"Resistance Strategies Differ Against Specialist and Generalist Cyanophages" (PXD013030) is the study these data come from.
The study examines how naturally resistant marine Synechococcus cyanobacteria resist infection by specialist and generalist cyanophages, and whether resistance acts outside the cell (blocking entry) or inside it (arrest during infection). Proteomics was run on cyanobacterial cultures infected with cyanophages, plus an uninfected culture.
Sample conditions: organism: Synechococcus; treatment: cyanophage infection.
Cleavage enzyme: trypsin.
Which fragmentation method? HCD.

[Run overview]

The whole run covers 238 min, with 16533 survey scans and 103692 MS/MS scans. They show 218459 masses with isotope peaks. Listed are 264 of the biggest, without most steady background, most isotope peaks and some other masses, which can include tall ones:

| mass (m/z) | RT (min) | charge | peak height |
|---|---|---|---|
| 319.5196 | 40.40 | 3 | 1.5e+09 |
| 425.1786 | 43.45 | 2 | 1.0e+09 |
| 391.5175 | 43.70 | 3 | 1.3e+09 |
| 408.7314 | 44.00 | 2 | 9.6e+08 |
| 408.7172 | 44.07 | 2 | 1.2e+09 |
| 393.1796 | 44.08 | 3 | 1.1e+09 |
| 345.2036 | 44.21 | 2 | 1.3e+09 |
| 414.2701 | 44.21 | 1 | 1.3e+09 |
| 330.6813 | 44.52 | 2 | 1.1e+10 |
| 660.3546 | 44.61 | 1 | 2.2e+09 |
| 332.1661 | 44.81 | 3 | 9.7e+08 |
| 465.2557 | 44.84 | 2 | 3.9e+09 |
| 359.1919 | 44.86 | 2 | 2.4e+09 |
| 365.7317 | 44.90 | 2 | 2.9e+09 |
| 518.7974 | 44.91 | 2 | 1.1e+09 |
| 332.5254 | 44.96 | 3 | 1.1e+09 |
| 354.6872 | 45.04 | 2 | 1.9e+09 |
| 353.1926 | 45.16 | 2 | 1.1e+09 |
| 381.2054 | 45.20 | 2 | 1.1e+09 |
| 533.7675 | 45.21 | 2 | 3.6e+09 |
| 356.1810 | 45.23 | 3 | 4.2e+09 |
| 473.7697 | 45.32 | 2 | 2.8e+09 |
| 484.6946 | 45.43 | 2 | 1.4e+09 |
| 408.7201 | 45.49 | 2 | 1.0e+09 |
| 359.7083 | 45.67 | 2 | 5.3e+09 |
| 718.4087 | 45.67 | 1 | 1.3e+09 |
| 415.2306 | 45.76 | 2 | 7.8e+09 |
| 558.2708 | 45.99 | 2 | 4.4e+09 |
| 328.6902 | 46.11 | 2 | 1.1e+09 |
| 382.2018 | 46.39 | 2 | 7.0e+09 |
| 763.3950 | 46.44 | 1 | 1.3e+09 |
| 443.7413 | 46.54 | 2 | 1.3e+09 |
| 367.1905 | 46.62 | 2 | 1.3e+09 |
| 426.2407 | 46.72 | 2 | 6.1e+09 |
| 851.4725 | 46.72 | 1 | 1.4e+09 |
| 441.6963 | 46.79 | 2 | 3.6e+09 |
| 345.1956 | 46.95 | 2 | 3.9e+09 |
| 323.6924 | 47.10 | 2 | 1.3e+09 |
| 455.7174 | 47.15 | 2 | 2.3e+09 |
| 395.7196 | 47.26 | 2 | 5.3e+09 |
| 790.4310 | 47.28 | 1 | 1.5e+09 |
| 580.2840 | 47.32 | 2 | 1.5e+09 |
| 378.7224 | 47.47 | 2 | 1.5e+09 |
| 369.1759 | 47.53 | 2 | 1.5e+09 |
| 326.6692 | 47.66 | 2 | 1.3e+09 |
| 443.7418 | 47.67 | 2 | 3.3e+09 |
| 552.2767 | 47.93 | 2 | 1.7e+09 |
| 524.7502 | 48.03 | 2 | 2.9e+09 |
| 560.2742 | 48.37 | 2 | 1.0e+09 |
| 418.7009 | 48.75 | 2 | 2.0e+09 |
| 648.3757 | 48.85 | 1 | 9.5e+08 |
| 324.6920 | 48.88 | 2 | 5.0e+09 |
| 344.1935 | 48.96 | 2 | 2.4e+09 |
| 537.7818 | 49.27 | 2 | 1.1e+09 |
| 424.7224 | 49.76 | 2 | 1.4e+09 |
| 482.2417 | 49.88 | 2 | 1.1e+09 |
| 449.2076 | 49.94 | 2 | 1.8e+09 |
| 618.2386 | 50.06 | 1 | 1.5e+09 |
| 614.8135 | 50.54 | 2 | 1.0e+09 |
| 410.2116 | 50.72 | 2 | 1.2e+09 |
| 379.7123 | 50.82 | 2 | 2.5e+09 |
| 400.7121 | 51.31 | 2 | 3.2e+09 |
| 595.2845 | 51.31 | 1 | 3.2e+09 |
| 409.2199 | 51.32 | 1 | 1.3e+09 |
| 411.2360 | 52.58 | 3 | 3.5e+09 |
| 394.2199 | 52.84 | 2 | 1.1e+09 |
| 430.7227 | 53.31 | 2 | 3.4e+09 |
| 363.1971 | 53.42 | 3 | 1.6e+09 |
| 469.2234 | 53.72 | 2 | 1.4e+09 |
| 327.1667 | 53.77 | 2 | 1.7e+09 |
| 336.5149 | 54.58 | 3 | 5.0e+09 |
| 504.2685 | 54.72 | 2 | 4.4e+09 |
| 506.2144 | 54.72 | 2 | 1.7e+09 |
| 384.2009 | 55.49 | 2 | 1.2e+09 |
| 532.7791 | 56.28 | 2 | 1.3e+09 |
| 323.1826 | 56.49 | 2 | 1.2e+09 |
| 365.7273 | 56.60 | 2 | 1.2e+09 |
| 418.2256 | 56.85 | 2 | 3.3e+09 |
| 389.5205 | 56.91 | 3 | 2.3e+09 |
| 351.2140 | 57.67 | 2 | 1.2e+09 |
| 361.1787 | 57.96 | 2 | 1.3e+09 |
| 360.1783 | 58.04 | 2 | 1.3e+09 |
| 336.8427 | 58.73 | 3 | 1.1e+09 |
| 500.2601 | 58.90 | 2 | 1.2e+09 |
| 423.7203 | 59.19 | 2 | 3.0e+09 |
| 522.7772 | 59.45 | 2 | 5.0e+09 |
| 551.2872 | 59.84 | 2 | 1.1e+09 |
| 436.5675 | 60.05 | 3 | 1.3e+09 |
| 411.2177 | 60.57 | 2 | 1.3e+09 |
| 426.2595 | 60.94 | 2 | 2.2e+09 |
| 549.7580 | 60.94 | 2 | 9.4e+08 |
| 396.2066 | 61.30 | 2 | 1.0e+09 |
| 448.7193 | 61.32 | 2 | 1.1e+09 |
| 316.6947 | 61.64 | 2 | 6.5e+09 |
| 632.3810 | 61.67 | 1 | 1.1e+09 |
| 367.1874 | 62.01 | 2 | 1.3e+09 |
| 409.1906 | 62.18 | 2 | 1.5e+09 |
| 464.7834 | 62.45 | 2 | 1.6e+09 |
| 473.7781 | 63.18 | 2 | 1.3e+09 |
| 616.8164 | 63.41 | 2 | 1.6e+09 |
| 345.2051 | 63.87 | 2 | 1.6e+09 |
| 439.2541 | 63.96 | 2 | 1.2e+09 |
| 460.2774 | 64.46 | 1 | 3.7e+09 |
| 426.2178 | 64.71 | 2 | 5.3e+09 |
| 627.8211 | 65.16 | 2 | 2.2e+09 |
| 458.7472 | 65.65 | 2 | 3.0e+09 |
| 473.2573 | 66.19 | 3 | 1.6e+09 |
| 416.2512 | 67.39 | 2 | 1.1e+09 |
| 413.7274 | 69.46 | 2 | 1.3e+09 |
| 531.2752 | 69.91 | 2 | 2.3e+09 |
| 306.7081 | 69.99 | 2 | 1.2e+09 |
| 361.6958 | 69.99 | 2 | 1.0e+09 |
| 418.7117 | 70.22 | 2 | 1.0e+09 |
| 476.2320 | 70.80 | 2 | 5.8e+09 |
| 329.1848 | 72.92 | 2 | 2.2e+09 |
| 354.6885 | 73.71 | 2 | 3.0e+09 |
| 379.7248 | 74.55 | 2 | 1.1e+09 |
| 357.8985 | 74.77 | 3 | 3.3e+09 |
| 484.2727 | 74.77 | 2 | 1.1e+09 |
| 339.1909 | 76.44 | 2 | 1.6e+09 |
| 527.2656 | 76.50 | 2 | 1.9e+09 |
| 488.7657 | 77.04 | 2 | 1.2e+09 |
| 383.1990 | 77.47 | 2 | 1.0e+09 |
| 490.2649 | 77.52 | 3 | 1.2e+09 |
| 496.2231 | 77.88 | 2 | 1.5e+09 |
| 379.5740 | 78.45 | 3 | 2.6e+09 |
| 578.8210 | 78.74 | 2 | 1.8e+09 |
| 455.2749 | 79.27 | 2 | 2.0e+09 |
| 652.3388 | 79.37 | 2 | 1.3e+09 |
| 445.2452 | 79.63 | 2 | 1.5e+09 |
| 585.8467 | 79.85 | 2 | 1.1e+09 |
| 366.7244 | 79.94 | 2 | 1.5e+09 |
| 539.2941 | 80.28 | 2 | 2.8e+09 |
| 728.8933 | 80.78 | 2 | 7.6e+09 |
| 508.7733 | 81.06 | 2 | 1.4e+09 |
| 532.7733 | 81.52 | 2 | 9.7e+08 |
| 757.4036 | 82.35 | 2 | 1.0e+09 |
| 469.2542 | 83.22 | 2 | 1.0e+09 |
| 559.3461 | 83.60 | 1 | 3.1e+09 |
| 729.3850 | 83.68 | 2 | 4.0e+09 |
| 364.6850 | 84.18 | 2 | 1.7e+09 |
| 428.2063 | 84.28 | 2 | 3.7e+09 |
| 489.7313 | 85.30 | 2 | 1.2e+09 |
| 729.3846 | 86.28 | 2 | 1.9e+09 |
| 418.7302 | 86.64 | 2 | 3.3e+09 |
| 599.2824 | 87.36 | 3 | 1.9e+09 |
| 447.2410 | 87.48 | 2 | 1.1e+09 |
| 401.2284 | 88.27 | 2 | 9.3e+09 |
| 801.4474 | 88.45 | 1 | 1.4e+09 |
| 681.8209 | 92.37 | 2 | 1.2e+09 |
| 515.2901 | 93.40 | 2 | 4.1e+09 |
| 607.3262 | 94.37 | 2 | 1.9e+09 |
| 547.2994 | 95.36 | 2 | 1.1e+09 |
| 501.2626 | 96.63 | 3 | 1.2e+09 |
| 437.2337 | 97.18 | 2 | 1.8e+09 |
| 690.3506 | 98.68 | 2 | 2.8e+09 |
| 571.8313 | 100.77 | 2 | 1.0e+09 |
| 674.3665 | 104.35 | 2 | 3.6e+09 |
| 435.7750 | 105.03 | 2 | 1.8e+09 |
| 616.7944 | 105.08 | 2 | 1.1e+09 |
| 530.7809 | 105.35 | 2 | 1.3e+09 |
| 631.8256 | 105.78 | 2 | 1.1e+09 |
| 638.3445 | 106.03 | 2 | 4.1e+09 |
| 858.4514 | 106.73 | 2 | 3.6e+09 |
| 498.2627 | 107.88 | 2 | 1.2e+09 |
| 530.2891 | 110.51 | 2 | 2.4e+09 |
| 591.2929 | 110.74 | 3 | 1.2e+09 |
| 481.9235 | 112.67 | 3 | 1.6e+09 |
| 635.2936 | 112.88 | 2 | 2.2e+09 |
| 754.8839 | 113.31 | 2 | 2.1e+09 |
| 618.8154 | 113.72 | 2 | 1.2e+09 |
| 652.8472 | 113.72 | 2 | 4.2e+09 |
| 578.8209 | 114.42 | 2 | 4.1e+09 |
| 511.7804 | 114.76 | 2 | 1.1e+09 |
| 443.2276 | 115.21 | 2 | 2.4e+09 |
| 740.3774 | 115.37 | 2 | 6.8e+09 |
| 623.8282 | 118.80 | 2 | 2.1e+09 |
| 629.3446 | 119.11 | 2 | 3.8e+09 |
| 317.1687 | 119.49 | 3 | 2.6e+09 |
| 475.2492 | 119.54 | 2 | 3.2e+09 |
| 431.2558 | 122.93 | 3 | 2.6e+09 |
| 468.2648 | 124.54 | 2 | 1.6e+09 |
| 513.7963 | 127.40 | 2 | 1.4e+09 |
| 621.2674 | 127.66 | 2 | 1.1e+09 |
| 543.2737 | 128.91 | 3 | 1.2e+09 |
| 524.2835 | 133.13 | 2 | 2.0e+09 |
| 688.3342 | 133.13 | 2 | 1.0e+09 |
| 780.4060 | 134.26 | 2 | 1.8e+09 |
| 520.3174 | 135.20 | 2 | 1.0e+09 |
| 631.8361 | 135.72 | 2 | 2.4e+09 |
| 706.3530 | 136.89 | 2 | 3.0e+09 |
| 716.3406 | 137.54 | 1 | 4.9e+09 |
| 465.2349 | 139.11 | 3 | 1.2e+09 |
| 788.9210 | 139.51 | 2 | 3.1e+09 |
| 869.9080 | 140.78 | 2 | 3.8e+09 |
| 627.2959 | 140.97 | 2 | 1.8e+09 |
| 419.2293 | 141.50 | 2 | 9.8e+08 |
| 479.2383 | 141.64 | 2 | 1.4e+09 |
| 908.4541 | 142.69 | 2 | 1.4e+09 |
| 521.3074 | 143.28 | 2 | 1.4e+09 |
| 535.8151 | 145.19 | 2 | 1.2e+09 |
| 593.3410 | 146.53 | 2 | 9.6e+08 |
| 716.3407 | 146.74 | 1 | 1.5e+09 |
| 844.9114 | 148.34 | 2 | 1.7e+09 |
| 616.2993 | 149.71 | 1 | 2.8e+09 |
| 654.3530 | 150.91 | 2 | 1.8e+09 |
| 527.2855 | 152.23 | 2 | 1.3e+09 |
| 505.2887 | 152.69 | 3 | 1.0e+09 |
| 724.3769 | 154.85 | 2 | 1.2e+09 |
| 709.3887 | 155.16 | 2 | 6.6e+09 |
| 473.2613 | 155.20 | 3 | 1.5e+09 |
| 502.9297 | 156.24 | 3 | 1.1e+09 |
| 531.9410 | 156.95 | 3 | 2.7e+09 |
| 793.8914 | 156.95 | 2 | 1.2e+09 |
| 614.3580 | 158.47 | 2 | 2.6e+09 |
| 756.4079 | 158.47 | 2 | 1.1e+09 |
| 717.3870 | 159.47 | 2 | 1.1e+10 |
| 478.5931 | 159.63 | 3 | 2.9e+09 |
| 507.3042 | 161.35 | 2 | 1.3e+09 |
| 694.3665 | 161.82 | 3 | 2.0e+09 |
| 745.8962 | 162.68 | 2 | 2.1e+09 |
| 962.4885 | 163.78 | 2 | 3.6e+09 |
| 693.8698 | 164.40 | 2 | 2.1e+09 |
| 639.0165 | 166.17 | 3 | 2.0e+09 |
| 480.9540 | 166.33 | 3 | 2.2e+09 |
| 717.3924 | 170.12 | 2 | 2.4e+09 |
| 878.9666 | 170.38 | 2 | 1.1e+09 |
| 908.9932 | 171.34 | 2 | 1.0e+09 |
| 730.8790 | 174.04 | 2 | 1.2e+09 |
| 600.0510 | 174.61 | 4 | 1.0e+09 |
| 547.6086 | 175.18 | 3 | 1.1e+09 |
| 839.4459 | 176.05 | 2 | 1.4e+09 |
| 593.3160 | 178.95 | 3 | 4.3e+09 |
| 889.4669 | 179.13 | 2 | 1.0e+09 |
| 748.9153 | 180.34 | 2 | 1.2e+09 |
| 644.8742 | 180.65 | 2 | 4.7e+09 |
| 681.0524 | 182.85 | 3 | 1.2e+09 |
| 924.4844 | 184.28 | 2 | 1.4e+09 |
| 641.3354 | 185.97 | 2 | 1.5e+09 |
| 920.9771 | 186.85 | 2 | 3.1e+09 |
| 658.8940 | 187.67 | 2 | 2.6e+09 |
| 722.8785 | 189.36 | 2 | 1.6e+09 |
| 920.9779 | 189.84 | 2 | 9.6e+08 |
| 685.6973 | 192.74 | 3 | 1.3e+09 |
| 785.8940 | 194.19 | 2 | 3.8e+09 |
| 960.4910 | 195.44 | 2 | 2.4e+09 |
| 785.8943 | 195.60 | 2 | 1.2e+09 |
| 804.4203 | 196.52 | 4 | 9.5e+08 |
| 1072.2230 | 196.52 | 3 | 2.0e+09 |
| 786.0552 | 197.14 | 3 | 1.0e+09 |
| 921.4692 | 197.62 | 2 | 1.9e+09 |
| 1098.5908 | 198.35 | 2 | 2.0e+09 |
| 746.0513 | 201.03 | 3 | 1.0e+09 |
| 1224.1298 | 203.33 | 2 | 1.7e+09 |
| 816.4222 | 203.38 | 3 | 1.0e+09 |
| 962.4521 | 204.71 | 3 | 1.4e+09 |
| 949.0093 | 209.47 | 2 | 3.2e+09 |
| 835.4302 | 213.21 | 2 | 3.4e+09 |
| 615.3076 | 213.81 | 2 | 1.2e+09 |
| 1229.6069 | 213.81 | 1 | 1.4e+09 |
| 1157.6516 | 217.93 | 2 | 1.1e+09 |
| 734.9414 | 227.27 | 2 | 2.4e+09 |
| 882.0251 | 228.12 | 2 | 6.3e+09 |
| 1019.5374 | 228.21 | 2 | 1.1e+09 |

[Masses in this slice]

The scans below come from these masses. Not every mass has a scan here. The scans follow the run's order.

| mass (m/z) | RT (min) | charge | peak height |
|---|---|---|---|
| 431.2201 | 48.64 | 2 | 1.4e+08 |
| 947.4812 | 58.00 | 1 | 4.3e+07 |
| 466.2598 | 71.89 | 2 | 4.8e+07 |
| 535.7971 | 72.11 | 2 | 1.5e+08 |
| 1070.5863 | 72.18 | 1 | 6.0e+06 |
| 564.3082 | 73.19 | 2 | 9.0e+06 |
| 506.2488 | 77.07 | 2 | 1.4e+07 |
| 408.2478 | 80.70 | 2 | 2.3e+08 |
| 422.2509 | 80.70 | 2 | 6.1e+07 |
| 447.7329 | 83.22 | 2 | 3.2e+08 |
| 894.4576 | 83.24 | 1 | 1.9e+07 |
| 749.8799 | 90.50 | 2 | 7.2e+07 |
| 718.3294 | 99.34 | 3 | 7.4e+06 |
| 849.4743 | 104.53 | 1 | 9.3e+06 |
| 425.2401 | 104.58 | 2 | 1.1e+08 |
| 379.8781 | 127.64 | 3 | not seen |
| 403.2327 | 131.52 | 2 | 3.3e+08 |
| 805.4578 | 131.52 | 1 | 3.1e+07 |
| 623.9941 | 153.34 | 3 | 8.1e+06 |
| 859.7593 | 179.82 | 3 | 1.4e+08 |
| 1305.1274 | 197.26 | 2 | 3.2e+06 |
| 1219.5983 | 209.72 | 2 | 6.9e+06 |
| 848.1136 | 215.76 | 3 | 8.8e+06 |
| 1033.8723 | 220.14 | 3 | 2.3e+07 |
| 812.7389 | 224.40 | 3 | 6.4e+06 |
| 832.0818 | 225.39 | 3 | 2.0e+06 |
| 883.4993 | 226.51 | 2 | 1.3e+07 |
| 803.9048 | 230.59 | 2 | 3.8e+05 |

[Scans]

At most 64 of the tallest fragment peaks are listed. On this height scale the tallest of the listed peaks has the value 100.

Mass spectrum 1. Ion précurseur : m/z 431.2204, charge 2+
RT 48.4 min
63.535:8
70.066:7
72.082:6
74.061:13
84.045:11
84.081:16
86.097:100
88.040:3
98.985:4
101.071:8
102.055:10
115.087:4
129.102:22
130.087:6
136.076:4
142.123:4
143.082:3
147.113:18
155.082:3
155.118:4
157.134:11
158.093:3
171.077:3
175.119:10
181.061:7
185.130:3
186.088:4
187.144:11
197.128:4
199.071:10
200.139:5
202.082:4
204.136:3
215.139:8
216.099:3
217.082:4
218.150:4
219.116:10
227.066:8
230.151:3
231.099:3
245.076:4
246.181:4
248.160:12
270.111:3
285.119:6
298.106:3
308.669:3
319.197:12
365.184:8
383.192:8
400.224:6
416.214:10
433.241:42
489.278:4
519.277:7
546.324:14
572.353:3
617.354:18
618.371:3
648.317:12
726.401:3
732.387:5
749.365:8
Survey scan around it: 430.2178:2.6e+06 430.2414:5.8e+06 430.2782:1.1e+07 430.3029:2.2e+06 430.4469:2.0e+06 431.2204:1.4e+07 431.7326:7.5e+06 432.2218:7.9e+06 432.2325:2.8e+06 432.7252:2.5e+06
Ion assignments:
y_1: 147.113
y_2: 248.160
y_3: 319.197
y_4: 433.241
y_5: 546.324
y_7: 732.387
b_2: 245.076
y_1-18: 129.102
y_1-17: 130.087
y_2-18: 230.151
y_4-17: 416.214
b_2-18: 227.066
b_3-18: 298.106
a_1: 102.055
a_2: 217.082
internal AI-28: 157.134
internal NA-28: 158.093
internal AI: 185.130
internal NA: 186.088
imm(T): 74.061
imm(E-18): 84.045
imm(K-17): 84.081
imm(L/I): 86.097
imm(D): 88.040
Top hit: EDAINATK
Confidence in the match: more likely than not
Other contenders: EDALNATK (less likely)
The sequence fits with Ile and with Leu.

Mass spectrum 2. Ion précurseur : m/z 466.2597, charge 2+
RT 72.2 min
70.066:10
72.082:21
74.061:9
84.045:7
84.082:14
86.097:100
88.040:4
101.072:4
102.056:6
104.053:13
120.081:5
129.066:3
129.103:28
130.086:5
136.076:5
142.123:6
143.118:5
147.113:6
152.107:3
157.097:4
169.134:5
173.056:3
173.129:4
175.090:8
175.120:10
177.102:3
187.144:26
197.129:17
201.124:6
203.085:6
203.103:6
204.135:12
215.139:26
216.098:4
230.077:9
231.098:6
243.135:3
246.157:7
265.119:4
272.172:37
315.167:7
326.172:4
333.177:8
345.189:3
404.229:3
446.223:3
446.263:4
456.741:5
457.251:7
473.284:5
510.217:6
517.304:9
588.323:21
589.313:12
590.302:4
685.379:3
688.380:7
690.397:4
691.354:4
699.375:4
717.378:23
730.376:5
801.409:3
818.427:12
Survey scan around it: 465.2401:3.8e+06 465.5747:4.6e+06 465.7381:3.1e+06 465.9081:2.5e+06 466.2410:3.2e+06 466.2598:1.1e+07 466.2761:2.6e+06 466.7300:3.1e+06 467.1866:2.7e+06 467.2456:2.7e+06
Ion assignments: -
Top hit: unidentified

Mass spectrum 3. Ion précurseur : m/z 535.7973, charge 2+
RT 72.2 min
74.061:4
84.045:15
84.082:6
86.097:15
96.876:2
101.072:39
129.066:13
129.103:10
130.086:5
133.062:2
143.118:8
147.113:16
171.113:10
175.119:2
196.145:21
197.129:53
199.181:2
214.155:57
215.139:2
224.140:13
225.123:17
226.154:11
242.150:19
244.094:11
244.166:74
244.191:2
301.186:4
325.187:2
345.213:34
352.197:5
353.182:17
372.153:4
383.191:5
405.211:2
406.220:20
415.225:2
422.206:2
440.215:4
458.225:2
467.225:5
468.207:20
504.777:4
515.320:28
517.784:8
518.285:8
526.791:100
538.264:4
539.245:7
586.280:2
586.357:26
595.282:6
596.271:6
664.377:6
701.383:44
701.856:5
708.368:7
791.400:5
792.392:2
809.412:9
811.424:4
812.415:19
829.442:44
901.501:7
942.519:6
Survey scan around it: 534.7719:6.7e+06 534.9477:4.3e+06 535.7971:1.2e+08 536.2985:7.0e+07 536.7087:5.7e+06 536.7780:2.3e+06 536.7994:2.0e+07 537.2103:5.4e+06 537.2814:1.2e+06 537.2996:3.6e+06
Ion assignments:
y_1: 147.113
y_2: 244.166
y_3: 345.213
y_5: 515.320
y_6: 586.357
y_7: 701.383
y_8: 829.442
y_8^2: 415.225
y_9: 942.519
b_2: 242.150
y_1-18: 129.103
y_1-17: 130.086
y_2-18: 226.154
y_8-18: 811.424
y_8-17: 812.415
y_8-18^2: 406.220
b_2-18: 224.140
b_2-17: 225.123
b_3-18: 352.197
b_3-17: 353.182
b_4-18: 467.225
b_4-17: 468.207
b_5-18: 538.264
b_5-17: 539.245
b_6-18: 595.282
b_6-17: 596.271
b_7-18: 708.368
b_8-18: 809.412
a_1: 101.072
a_2: 214.155
parent-18^2: 526.791
internal AG: 129.066
internal GI-28: 143.118
internal GI: 171.113
internal IT-18: 197.129
internal IT: 215.139
internal QD: 244.094
internal QDAG: 372.153
imm(T): 74.061
imm(Q-17): 84.045
imm(K-17): 84.082
imm(L/I): 86.097
Top hit: QIQDAGITPK
Confidence in the match: almost certain

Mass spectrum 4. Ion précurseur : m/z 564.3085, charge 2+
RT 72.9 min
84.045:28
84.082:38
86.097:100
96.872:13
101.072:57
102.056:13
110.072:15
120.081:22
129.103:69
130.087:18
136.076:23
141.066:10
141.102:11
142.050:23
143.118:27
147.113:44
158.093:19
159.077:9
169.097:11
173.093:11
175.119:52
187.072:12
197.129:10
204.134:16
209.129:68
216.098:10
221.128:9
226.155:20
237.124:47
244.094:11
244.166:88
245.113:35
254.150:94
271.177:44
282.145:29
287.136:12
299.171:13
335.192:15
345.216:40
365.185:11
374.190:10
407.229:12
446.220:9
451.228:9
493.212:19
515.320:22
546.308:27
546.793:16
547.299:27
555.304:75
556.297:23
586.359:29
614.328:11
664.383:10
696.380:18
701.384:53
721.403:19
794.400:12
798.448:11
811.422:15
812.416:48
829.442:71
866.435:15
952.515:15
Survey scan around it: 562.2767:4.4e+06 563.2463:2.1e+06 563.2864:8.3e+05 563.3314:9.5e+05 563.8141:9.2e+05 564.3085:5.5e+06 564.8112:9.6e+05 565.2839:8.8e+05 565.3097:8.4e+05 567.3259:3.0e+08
Relative to scan 3, this peptide measures about 57.02 Da heavier. Shared peaks include that scan's y_1, y_2, y_3, y_5, y_6, y_7 and y_8. Shifted by that mass: scan 3's b_2 to 299.171.
Ion assignments:
y_1: 147.113
y_2: 244.166
y_3: 345.216
y_5: 515.320
y_6: 586.359
y_7: 701.384
y_8: 829.442
b_2: 299.171
y_1-18: 129.103
y_1-17: 130.087
y_2-18: 226.155
y_8-17: 812.416
b_2-17: 282.145
b_8-18: 866.435
a_1: 158.093
a_2: 271.177
parent-18^2: 555.304
internal DA-28: 159.077
internal DA: 187.072
internal QD-28: 216.098
internal QD: 244.094
imm(Q-17): 84.045
imm(K-17): 84.082
imm(L/I): 86.097
imm(Q): 101.072
Top hit: (cam)-QIQDAGITPK
Confidence in the match: about even

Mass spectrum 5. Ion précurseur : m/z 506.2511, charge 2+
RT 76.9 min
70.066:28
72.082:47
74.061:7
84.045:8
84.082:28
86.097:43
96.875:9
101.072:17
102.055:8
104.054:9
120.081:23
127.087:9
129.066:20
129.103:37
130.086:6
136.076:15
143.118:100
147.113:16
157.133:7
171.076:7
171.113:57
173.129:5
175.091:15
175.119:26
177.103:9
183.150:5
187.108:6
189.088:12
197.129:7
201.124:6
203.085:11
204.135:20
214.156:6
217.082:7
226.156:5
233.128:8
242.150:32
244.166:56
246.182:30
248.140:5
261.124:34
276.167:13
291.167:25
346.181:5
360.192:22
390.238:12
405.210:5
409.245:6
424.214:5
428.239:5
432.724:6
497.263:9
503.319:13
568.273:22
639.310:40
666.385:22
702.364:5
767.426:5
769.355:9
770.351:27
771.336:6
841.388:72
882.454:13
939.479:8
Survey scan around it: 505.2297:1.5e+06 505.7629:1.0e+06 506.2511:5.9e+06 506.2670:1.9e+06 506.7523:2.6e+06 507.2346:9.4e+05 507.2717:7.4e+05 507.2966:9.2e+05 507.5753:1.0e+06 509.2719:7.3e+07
Ion assignments:
y_1: 175.119
y_2: 276.167
y_3: 405.210
y_4: 568.273
y_5: 639.310
y_6: 770.351
y_7: 841.388
b_2: 171.113
b_3: 242.150
a_2: 143.118
a_3: 214.156
internal AM-28: 175.091
internal AM: 203.085
imm(V): 72.082
imm(T): 74.061
imm(E-18): 84.045
imm(E): 102.055
imm(M): 104.054
imm(Y): 136.076
Top hit: AVAMAYETR
Confidence in the match: almost certain

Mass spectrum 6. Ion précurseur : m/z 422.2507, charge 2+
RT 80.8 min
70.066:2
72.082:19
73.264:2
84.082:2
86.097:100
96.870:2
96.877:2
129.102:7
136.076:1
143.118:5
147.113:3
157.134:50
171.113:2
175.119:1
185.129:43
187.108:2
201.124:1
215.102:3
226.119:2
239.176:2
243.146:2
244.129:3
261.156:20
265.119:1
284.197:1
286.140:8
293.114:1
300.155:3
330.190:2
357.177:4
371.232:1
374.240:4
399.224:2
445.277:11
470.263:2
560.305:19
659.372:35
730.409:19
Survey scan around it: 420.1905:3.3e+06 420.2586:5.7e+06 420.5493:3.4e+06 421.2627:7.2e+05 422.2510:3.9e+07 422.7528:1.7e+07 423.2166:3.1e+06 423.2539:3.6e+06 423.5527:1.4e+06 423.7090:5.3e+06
Ion assignments:
y_1: 147.113
y_4: 445.277
y_6: 659.372
y_6^2: 330.190
y_7: 730.409
b_2: 185.129
b_3: 300.155
b_4: 399.224
y_1-18: 129.102
a_2: 157.134
a_4: 371.232
internal AV-28: 143.118
internal AV: 171.113
internal DV-28: 187.108
internal DV: 215.102
internal ADV: 286.140
imm(V): 72.082
imm(K-17): 84.082
imm(L/I): 86.097
Top hit: IADVQAVK
Confidence in the match: highly likely

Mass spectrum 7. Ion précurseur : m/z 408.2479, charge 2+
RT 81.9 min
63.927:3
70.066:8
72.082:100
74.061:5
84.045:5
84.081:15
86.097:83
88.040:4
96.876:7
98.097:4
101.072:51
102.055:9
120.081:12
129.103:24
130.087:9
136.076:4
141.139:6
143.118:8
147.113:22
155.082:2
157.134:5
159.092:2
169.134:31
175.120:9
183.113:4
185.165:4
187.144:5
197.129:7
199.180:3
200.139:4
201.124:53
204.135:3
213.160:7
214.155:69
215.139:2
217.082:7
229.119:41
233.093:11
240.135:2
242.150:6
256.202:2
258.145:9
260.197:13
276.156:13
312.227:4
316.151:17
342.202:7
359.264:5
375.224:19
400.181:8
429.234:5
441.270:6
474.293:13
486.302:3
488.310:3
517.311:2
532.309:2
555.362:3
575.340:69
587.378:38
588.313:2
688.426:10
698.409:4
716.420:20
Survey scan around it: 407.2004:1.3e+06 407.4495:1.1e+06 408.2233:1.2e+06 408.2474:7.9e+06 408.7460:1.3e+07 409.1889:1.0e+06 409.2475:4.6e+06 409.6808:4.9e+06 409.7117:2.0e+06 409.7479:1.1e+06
Ion assignments:
y_1: 147.113
y_2: 276.156
y_3: 375.224
y_4: 474.293
y_5: 587.378
y_6: 716.420
b_2: 229.119
b_3: 342.202
b_4: 441.270
y_1-18: 129.103
y_1-17: 130.087
y_2-18: 258.145
y_6-18: 698.409
a_2: 201.124
internal IV-28: 185.165
internal IV: 213.160
internal IVV: 312.227
imm(V): 72.082
imm(E-18): 84.045
imm(K-17): 84.081
imm(L/I): 86.097
imm(E): 102.055
Top hit: VEIVVEK
Confidence in the match: almost certain

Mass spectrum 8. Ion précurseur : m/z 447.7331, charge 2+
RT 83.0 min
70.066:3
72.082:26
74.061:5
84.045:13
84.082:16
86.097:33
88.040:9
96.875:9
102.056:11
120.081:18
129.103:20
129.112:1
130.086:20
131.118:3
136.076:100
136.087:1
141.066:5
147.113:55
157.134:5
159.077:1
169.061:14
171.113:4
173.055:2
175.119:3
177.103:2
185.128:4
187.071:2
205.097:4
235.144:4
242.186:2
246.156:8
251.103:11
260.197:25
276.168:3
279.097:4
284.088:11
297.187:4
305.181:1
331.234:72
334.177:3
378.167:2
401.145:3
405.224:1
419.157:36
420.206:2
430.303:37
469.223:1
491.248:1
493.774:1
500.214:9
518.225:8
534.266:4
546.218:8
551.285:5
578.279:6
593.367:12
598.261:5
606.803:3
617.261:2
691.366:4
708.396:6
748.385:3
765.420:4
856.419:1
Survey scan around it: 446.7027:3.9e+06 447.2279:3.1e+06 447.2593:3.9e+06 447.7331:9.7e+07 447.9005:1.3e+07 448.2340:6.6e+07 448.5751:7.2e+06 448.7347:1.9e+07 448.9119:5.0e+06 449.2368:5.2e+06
Ion assignments:
y_1: 147.113
y_2: 260.197
y_3: 331.234
y_4: 430.303
y_5: 593.367
y_5^2: 297.187
y_6: 708.396
y_7: 765.420
b_2: 187.071
y_1-18: 129.103
y_1-17: 130.086
y_2-18: 242.186
y_6-17: 691.366
y_7-17: 748.385
b_2-18: 169.061
b_3-18: 284.088
b_5-18: 546.218
b_6-18: 617.261
a_1: 102.056
a_2: 159.077
internal AL-28: 157.134
internal VA: 171.113
internal GD: 173.055
internal AL: 185.128
internal DY-28: 251.103
internal DY: 279.097
internal YVA: 334.177
internal DYV: 378.167
imm(V): 72.082
imm(E-18): 84.045
imm(K-17): 84.082
imm(L/I): 86.097
imm(D): 88.040
imm(Y): 136.076
Top hit: EGDYVALK
Confidence in the match: almost certain

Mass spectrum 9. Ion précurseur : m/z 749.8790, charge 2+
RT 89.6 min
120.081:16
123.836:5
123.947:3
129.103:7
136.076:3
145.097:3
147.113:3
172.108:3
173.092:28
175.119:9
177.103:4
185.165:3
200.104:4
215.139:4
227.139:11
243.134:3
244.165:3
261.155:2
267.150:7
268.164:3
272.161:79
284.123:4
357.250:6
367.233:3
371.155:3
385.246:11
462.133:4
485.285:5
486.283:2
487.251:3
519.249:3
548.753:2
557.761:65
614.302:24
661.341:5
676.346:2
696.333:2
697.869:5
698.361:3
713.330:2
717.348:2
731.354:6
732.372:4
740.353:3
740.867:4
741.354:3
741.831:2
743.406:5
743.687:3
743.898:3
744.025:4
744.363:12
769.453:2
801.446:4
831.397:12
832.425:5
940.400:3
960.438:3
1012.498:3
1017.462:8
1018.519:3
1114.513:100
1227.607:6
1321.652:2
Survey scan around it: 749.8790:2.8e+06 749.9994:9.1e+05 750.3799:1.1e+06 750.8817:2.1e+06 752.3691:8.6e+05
Ion assignments:
y_1: 175.119
y_5: 519.249
y_7: 744.363
y_8: 831.397
y_9: 960.438
y_10: 1017.462
y_11: 1114.513
y_11^2: 557.761
y_12: 1227.607
y_12^2: 614.302
b_2: 173.092
b_3: 272.161
b_4: 385.246
y_11-18^2: 548.753
b_4-18: 367.233
a_2: 145.097
a_3: 244.165
a_4: 357.250
parent-18^2: 740.867
internal LPG: 268.164
internal PGE: 284.123
internal PGES: 371.155
Top hit: TAVLPGESPQSAADR
Confidence in the match: almost certain

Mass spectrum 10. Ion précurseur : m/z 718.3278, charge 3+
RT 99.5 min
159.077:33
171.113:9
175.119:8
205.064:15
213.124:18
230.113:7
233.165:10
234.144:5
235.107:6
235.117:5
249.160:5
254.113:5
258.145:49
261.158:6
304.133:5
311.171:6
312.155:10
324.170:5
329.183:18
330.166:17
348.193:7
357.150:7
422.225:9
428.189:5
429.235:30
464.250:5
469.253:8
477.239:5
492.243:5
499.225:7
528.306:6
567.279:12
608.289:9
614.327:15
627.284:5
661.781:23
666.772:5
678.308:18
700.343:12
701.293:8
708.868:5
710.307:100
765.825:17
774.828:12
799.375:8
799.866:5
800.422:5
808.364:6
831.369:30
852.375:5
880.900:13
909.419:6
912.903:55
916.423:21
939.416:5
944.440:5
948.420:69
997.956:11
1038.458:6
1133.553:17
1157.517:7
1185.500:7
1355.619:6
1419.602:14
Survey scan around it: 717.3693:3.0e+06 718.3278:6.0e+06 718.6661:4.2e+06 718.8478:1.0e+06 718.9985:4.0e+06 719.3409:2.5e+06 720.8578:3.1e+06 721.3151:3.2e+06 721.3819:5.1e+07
Ion assignments:
y_2: 234.144
y_4: 422.225
y_6: 608.289
y_8: 808.364
y_9: 909.419
y_10: 1038.458
y_11: 1185.500
y_12^2: 661.781
y_13: 1419.602
y_13^2: 710.307
y_14^2: 774.828
y_15^2: 831.369
y_16^2: 912.903
y_17^2: 948.420
y_18^2: 997.956
b_2: 159.077
b_3: 258.145
b_4: 329.183
b_5: 492.243
y_13-64^2: 678.308
y_14-18^2: 765.825
y_15-64^2: 799.375
y_16-64^2: 880.900
y_17-64^2: 916.423
y_17-18^2: 939.416
b_4-18: 311.171
a_5: 464.250
internal AV: 171.113
internal AY: 235.107
internal AYL: 348.193
Top hit: SAVAYLEPHM(ox)ETAEGESTSK
Confidence in the match: almost certain

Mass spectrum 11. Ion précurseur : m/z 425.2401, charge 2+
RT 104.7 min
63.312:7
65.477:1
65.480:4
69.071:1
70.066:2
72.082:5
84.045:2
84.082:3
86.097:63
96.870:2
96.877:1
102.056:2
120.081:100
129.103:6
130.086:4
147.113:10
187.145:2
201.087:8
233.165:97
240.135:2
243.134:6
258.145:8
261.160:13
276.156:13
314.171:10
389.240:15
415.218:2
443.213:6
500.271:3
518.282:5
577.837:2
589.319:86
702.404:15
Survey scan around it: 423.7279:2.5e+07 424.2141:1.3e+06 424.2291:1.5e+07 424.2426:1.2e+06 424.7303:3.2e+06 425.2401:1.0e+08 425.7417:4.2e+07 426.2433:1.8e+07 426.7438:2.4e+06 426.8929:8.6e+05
Ion assignments:
y_1: 147.113
y_2: 276.156
y_3: 389.240
y_4: 518.282
y_5: 589.319
y_6: 702.404
b_2: 261.160
y_1-18: 129.103
y_1-17: 130.086
y_2-18: 258.145
y_4-18: 500.271
a_2: 233.165
internal AE: 201.087
internal EL: 243.134
internal IAE: 314.171
internal AELE: 443.213
imm(E-18): 84.045
imm(K-17): 84.082
imm(L/I): 86.097
imm(E): 102.056
imm(F): 120.081
Top hit: FIAELEK
Confidence in the match: almost certain

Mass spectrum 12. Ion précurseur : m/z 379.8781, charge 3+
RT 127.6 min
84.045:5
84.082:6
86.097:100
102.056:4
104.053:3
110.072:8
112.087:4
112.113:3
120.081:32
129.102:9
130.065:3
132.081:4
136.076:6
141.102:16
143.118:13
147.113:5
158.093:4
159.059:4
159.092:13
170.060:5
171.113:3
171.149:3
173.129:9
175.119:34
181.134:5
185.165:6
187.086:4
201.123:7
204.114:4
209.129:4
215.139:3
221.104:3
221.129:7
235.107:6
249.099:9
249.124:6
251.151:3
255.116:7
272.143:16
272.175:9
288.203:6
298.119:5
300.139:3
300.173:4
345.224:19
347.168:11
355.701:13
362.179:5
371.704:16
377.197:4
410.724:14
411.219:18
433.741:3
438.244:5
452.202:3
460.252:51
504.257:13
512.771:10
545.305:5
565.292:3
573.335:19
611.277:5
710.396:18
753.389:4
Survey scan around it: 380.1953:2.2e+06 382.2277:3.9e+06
Ion assignments:
y_1: 175.119
y_3: 347.168
y_4: 460.252
y_5: 573.335
y_6: 710.396
y_6^2: 355.701
y_8^2: 512.771
b_2: 300.173
b_4: 565.292
y_1-17: 158.093
y_7-18^2: 410.724
y_7-17^2: 411.219
y_8-17^2: 504.257
a_2: 272.175
internal LG-28: 143.118
internal LG: 171.113
internal HL: 251.151
internal WQH: 452.202
imm(Q-17): 84.045
imm(L/I): 86.097
imm(H): 110.072
imm(R-17): 112.087
imm(W): 159.092
Top hit: LWQHLLGDR
Confidence in the match: almost certain

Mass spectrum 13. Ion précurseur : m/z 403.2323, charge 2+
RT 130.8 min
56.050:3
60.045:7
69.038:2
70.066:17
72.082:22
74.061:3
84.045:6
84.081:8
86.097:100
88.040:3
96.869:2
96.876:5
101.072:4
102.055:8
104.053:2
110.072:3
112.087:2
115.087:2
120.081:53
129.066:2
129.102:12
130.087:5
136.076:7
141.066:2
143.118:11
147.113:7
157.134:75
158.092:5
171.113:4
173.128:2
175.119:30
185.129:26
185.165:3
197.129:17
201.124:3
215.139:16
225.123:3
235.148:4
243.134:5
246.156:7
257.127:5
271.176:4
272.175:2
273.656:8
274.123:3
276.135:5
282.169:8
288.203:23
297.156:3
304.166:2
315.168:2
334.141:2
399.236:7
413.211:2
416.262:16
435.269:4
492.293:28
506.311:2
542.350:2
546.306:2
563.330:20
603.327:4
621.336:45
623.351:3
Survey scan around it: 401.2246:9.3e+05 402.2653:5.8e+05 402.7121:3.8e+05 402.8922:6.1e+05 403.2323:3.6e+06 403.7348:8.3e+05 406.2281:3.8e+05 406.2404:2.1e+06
Ion assignments:
y_1: 175.119
y_2: 288.203
y_3: 435.269
y_4: 492.293
y_5: 621.336
b_2: 185.129
y_1-17: 158.092
y_2-17: 271.176
y_5-18: 603.327
a_2: 157.134
internal LE-28: 215.139
internal LE-18: 225.123
internal LE: 243.134
internal EGF: 334.141
imm(E-18): 84.045
imm(L/I): 86.097
imm(E): 102.055
imm(R-17): 112.087
imm(F): 120.081
Top hit: ALEGFLR
Confidence in the match: almost certain

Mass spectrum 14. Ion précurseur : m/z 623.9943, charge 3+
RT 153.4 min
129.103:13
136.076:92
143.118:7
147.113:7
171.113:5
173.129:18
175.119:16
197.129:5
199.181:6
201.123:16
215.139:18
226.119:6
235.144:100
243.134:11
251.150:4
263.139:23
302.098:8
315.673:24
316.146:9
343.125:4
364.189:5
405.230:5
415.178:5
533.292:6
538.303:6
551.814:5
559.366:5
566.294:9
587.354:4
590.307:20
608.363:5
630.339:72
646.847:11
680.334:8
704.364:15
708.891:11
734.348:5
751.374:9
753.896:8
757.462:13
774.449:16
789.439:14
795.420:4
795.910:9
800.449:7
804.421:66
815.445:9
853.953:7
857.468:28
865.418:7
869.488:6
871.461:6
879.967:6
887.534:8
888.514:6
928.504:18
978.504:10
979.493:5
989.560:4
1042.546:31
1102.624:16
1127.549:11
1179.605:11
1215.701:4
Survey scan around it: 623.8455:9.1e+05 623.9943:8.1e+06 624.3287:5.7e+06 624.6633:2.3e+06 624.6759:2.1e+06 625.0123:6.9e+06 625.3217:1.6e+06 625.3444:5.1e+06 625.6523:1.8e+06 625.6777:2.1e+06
Ion assignments:
y_1: 175.119
y_3: 405.230
y_4: 533.292
y_5: 630.339
y_5^2: 315.673
y_7: 800.449
y_8: 857.468
y_9: 928.504
y_10: 1042.546
y_11: 1179.605
y_11^2: 590.307
y_12^2: 646.847
y_13^2: 704.364
y_14^2: 753.896
y_15^2: 804.421
y_16^2: 853.953
b_2: 263.139
b_3: 364.189
b_11: 1127.549
y_15-18^2: 795.420
y_15-17^2: 795.910
a_2: 235.144
internal GI-28: 143.118
internal GI: 171.113
internal VT-28: 173.129
internal VT: 201.123
internal PQ: 226.119
internal LH: 251.150
imm(Y): 136.076
Top hit: YVTVDLHNAGGIPQVMR
Confidence in the match: almost certain

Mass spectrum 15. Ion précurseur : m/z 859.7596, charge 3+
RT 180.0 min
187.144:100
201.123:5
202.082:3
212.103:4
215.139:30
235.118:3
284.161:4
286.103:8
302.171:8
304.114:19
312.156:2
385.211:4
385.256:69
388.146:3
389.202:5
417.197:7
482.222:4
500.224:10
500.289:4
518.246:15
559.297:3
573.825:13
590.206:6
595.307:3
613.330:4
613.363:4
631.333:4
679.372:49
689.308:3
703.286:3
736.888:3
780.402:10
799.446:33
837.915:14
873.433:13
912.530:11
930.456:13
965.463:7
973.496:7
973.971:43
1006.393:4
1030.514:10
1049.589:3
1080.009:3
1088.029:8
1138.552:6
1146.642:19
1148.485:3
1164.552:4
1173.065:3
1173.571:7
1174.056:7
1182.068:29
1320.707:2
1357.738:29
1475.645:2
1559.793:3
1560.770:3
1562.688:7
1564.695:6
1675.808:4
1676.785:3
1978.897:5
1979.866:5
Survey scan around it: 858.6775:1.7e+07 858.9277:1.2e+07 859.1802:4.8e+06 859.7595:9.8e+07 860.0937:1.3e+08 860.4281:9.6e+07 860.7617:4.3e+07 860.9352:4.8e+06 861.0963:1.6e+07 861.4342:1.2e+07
Ion assignments:
y_3: 385.256
y_5: 613.363
y_6: 799.446
y_7: 912.530
y_8: 1049.589
y_9: 1146.642
y_9^2: 573.825
y_11: 1357.738
y_11^2: 679.372
y_12^2: 736.888
y_13: 1559.793
y_13^2: 780.402
y_14^2: 837.915
y_15^2: 873.433
y_16^2: 930.456
y_17^2: 973.971
y_18^2: 1030.514
y_19^2: 1088.029
y_20^2: 1138.552
y_21^2: 1182.068
b_2: 215.139
b_3: 302.171
b_5: 518.246
b_6: 631.333
y_17-17^2: 965.463
y_21-18^2: 1173.065
b_3-18: 284.161
b_4-18: 385.211
a_2: 187.144
internal IS: 201.123
internal SN: 202.082
internal PN: 212.103
internal PH: 235.118
internal STD-18: 286.103
internal STD: 304.114
internal SNAD: 388.146
internal ISTD: 417.197
internal PNPHI: 559.297
y_21-18^2 isotope: 1173.571
Top hit: TISTDISNADSDPNPHIWLDPIR
Confidence in the match: almost certain

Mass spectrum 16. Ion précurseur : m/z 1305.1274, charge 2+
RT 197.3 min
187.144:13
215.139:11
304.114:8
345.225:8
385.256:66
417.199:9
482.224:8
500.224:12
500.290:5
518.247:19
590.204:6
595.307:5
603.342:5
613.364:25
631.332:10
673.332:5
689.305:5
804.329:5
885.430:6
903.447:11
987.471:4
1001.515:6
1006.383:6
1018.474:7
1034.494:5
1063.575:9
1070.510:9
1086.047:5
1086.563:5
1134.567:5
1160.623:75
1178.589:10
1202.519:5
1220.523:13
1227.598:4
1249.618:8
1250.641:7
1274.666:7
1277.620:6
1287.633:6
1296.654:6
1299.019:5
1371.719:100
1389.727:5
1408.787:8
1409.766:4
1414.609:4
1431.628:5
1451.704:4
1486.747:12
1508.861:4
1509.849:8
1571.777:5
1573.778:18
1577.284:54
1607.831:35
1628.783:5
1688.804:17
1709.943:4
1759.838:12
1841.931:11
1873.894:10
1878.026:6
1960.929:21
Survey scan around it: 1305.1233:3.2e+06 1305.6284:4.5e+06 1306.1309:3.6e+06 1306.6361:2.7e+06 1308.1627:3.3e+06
Ion assignments:
y_3: 385.256
y_4: 500.290
y_5: 613.364
y_11: 1389.727
b_2: 215.139
b_5: 518.247
b_6: 631.332
b_9: 903.447
b_10: 1018.474
b_12: 1220.523
b_14: 1431.628
y_8-18: 1063.575
y_9-18: 1160.623
y_10-18: 1274.666
y_11-18: 1371.719
y_12-18: 1486.747
y_13-18: 1573.778
y_14-18: 1688.804
y_15-18: 1759.838
y_16-18: 1873.894
y_17-18: 1960.929
b_9-18: 885.430
b_12-18: 1202.519
b_14-17: 1414.609
a_2: 187.144
internal STD: 304.114
internal ISTD: 417.199
Top hit: TISTDISNADSDPNPHIW(diox)LDPIR
Confidence in the match: less likely

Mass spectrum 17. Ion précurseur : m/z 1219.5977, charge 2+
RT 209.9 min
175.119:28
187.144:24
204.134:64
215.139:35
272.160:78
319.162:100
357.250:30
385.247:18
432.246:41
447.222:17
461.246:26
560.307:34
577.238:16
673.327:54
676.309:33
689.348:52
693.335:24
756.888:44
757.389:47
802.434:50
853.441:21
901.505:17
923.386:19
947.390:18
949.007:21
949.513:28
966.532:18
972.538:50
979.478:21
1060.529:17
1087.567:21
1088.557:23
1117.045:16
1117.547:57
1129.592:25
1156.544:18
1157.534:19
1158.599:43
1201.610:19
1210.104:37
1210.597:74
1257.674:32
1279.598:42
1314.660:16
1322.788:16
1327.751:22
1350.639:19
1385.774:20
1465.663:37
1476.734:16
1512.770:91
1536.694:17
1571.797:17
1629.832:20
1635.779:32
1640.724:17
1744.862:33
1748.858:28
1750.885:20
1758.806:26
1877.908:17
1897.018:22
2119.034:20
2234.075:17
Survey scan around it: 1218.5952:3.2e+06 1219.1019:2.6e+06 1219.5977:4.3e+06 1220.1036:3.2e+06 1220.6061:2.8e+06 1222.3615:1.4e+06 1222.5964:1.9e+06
Ion assignments:
y_2: 204.134
y_3: 319.162
y_4: 432.246
y_5: 560.307
y_6: 689.348
y_7: 802.434
y_8: 901.505
y_9: 972.538
y_10: 1087.567
y_11: 1158.599
y_12: 1257.674
y_13: 1385.774
y_15: 1629.832
y_16: 1744.862
y_18^2: 979.478
y_20^2: 1088.557
y_21^2: 1117.045
b_7: 693.335
b_9: 923.386
b_12: 1279.598
b_13: 1350.639
b_14: 1465.663
b_15: 1536.694
b_16: 1635.779
b_17: 1748.858
b_18: 1877.908
b_20: 2119.034
b_21: 2234.075
b_21^2: 1117.547
b_6-17: 577.238
b_7-17: 676.309
parent-18^2: 1210.104
parent-17^2: 1210.597
Top hit: GFGFANVDDEKVADAVIEQLN(deam)GK via the M+1 peak
Confidence in the match: highly likely

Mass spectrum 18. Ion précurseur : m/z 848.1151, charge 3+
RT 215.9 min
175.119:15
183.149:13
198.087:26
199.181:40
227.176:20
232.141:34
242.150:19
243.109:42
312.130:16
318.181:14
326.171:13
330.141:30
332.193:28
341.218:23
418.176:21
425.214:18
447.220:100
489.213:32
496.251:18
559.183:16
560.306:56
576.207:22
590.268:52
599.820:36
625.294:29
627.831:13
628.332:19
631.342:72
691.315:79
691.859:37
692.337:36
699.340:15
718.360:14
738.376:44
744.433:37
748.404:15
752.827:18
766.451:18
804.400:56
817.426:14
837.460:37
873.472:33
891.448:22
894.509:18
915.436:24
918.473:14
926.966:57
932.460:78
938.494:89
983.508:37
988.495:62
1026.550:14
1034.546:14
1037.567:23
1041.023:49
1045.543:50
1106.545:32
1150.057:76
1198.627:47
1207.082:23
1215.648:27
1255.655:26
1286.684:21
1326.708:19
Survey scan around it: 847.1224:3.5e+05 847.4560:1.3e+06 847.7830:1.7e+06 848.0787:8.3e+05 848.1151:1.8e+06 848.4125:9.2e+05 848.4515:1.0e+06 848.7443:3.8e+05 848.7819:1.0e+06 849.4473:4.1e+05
Ion assignments:
y_1: 175.119
y_2: 232.141
y_5: 590.268
y_6: 691.315
y_7: 804.400
y_8: 932.460
y_9: 1045.543
y_11: 1215.648
y_12: 1286.684
b_5: 418.176
b_6: 489.213
b_13^2: 627.831
b_15^2: 691.859
b_16^2: 748.404
y_3-17: 330.141
y_8-17: 915.436
y_11-17: 1198.627
y_11-17^2: 599.820
b_6-64: 425.214
internal AGL: 242.150
b_13^2 isotope: 628.332
Top hit: AAM(ox)GAAPLKENLAAGLIQLTGWDGR via the M+2 peak
Confidence in the match: almost certain

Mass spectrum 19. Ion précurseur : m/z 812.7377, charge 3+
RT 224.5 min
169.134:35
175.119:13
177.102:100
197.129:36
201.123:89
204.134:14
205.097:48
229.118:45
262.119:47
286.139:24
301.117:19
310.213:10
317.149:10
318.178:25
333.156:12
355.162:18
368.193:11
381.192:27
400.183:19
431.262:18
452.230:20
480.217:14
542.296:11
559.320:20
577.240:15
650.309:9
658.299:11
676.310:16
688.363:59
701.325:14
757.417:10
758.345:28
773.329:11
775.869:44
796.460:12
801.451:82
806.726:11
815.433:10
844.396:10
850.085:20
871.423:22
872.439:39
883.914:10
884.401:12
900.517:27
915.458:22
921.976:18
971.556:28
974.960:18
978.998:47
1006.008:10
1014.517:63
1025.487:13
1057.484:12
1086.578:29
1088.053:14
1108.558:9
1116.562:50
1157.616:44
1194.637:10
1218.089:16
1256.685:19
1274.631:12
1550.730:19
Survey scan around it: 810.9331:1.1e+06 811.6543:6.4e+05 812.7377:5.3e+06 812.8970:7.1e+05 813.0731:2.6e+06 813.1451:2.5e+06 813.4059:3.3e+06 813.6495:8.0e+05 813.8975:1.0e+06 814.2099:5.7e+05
Ion assignments:
y_2: 204.134
y_3: 318.178
y_4: 431.262
y_5: 559.320
y_6: 688.363
y_7: 801.451
y_8: 900.517
y_9: 971.556
y_10: 1086.578
y_11: 1157.616
y_12: 1256.685
y_14^2: 757.417
y_16^2: 872.439
y_17^2: 921.976
y_18^2: 978.998
y_19^2: 1014.517
y_20^2: 1088.053
y_21^2: 1116.562
b_2: 205.097
b_3: 262.119
y_5-17: 542.296
y_19-17^2: 1006.008
b_6-17: 577.240
b_7-17: 676.310
a_2: 177.102
internal VAD: 286.139
internal FAN: 333.156
internal ANVD: 400.183
Top hit: GFGFANVDDEKVADAVIEQLNGK
Confidence in the match: almost certain

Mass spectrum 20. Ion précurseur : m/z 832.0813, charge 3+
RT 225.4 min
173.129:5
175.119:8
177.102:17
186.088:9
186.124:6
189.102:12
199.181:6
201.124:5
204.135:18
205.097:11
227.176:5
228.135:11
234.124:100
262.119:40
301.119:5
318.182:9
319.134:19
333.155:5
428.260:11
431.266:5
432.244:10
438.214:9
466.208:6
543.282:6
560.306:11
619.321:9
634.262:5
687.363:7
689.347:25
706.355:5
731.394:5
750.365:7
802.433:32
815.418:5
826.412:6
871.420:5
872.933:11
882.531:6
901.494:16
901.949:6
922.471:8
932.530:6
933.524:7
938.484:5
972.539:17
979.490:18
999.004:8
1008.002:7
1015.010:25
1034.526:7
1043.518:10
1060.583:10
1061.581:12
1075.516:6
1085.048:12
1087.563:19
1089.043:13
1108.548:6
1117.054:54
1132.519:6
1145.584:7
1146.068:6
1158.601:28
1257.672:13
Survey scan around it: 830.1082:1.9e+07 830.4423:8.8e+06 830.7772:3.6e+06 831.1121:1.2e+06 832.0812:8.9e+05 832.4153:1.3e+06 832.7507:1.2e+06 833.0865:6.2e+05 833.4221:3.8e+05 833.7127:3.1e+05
Ion assignments:
y_2: 204.135
y_4: 431.266
y_18^2: 1008.002
y_19^2: 1043.518
y_20^2: 1117.054
b_2: 205.097
b_3: 262.119
y_2-18: 186.124
y_18-18^2: 999.004
y_20-17^2: 1108.548
a_2: 177.102
a_3: 234.124
internal FAN: 333.155
Top hit: GFGFANVDDEK(cm)VADAVIEQLNGK
Confidence in the match: less likely

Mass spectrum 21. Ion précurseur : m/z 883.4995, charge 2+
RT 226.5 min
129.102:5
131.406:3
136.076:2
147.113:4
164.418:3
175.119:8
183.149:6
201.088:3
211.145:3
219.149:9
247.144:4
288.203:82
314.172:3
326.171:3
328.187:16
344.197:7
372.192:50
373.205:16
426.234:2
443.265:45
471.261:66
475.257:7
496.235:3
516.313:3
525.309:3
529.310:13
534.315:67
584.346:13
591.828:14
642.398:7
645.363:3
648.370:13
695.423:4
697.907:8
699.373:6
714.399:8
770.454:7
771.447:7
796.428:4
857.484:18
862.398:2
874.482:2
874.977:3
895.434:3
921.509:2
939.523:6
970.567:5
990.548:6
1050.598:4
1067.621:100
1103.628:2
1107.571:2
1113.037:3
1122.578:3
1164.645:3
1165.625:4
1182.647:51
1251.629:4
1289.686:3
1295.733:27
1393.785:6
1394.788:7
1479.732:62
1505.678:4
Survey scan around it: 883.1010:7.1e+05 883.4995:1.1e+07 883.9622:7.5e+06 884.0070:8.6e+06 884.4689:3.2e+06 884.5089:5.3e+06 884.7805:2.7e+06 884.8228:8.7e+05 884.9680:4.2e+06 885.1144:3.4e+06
Ion assignments:
y_1: 147.113
y_3: 373.205
y_4: 529.310
y_5: 642.398
y_6: 770.454
y_7: 857.484
y_8: 970.567
y_9: 1067.621
y_9^2: 534.315
y_10: 1182.647
y_10^2: 591.828
y_11: 1295.733
y_11^2: 648.370
y_12^2: 697.907
b_3: 372.192
b_4: 471.261
b_5: 584.346
b_6: 699.373
b_7: 796.428
b_12: 1393.785
y_1-18: 129.102
y_9-17: 1050.598
y_9-18^2: 525.309
y_10-18: 1164.645
y_10-17: 1165.625
b_10-17: 1107.571
a_3: 344.197
a_4: 443.265
parent-17^2: 874.977
internal PL-28: 183.149
internal PL: 211.145
internal FV-28: 219.149
internal FV: 247.144
internal LDP: 326.171
internal VLD: 328.187
internal PLSQ: 426.234
internal FVLD: 475.257
internal PLSQIR: 695.423
b_12 isotope: 1394.788
Top hit: (pyro)-QLFVLDPLSQIRPEK
Confidence in the match: almost certain

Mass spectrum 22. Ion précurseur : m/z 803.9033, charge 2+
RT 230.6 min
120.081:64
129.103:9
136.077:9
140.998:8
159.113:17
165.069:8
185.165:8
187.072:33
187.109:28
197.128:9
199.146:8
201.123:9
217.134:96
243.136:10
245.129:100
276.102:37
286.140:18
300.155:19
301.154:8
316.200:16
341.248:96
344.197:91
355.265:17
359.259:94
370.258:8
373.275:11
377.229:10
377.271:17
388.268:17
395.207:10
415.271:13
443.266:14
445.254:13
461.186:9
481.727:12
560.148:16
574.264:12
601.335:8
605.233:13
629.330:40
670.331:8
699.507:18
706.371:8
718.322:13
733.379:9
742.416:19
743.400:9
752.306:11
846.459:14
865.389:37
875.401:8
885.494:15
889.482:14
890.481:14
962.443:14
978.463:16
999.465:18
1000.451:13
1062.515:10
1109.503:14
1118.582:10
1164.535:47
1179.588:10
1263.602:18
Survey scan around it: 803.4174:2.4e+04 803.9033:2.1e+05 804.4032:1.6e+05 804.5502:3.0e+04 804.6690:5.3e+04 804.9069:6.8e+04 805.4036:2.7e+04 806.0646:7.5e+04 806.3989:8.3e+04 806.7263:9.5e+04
Ion assignments:
y_7: 733.379
y_10: 1164.535
y_11: 1263.602
y_8-18: 875.401
a_3: 316.200
Top hit: QKSVDRC(cam)SSLGVDR
Confidence in the match: about even

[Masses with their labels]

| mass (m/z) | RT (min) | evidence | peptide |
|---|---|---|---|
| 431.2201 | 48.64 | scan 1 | EDAINATK (I or L uncertain) |
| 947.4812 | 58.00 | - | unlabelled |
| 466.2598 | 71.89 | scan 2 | unlabelled |
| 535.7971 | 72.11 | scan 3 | QIQDAGITPK |
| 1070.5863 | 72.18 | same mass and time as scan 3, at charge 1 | QIQDAGITPK |
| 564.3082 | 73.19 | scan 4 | (cam)-QIQDAGITPK (uncertain) |
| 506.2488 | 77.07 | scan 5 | AVAMAYETR |
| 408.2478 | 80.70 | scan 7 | VEIVVEK |
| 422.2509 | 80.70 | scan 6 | IADVQAVK |
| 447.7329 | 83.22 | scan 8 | EGDYVALK |
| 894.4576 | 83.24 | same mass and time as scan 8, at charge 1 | EGDYVALK |
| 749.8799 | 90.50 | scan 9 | TAVLPGESPQSAADR |
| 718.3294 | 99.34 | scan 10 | SAVAYLEPHM(ox)ETAEGESTSK |
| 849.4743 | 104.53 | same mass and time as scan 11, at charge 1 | FIAELEK |
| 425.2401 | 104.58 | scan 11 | FIAELEK |
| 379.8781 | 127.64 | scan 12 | LWQHLLGDR |
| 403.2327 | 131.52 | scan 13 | ALEGFLR |
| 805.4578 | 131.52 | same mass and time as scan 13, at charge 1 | ALEGFLR |
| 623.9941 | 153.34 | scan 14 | YVTVDLHNAGGIPQVMR |
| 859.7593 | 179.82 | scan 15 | TISTDISNADSDPNPHIWLDPIR |
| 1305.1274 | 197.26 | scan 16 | TISTDISNADSDPNPHIW(diox)LDPIR (only a guess) |
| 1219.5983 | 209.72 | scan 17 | GFGFANVDDEKVADAVIEQLN(deam)GK via the M+1 peak |
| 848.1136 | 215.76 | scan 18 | AAM(ox)GAAPLKENLAAGLIQLTGWDGR via the M+2 peak |
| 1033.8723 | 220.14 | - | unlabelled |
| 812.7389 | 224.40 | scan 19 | GFGFANVDDEKVADAVIEQLNGK |
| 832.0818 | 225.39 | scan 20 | GFGFANVDDEK(cm)VADAVIEQLNGK (only a guess) |
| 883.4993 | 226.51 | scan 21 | (pyro)-QLFVLDPLSQIRPEK |
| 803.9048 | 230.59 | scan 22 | QKSVDRC(cam)SSLGVDR (only a guess) |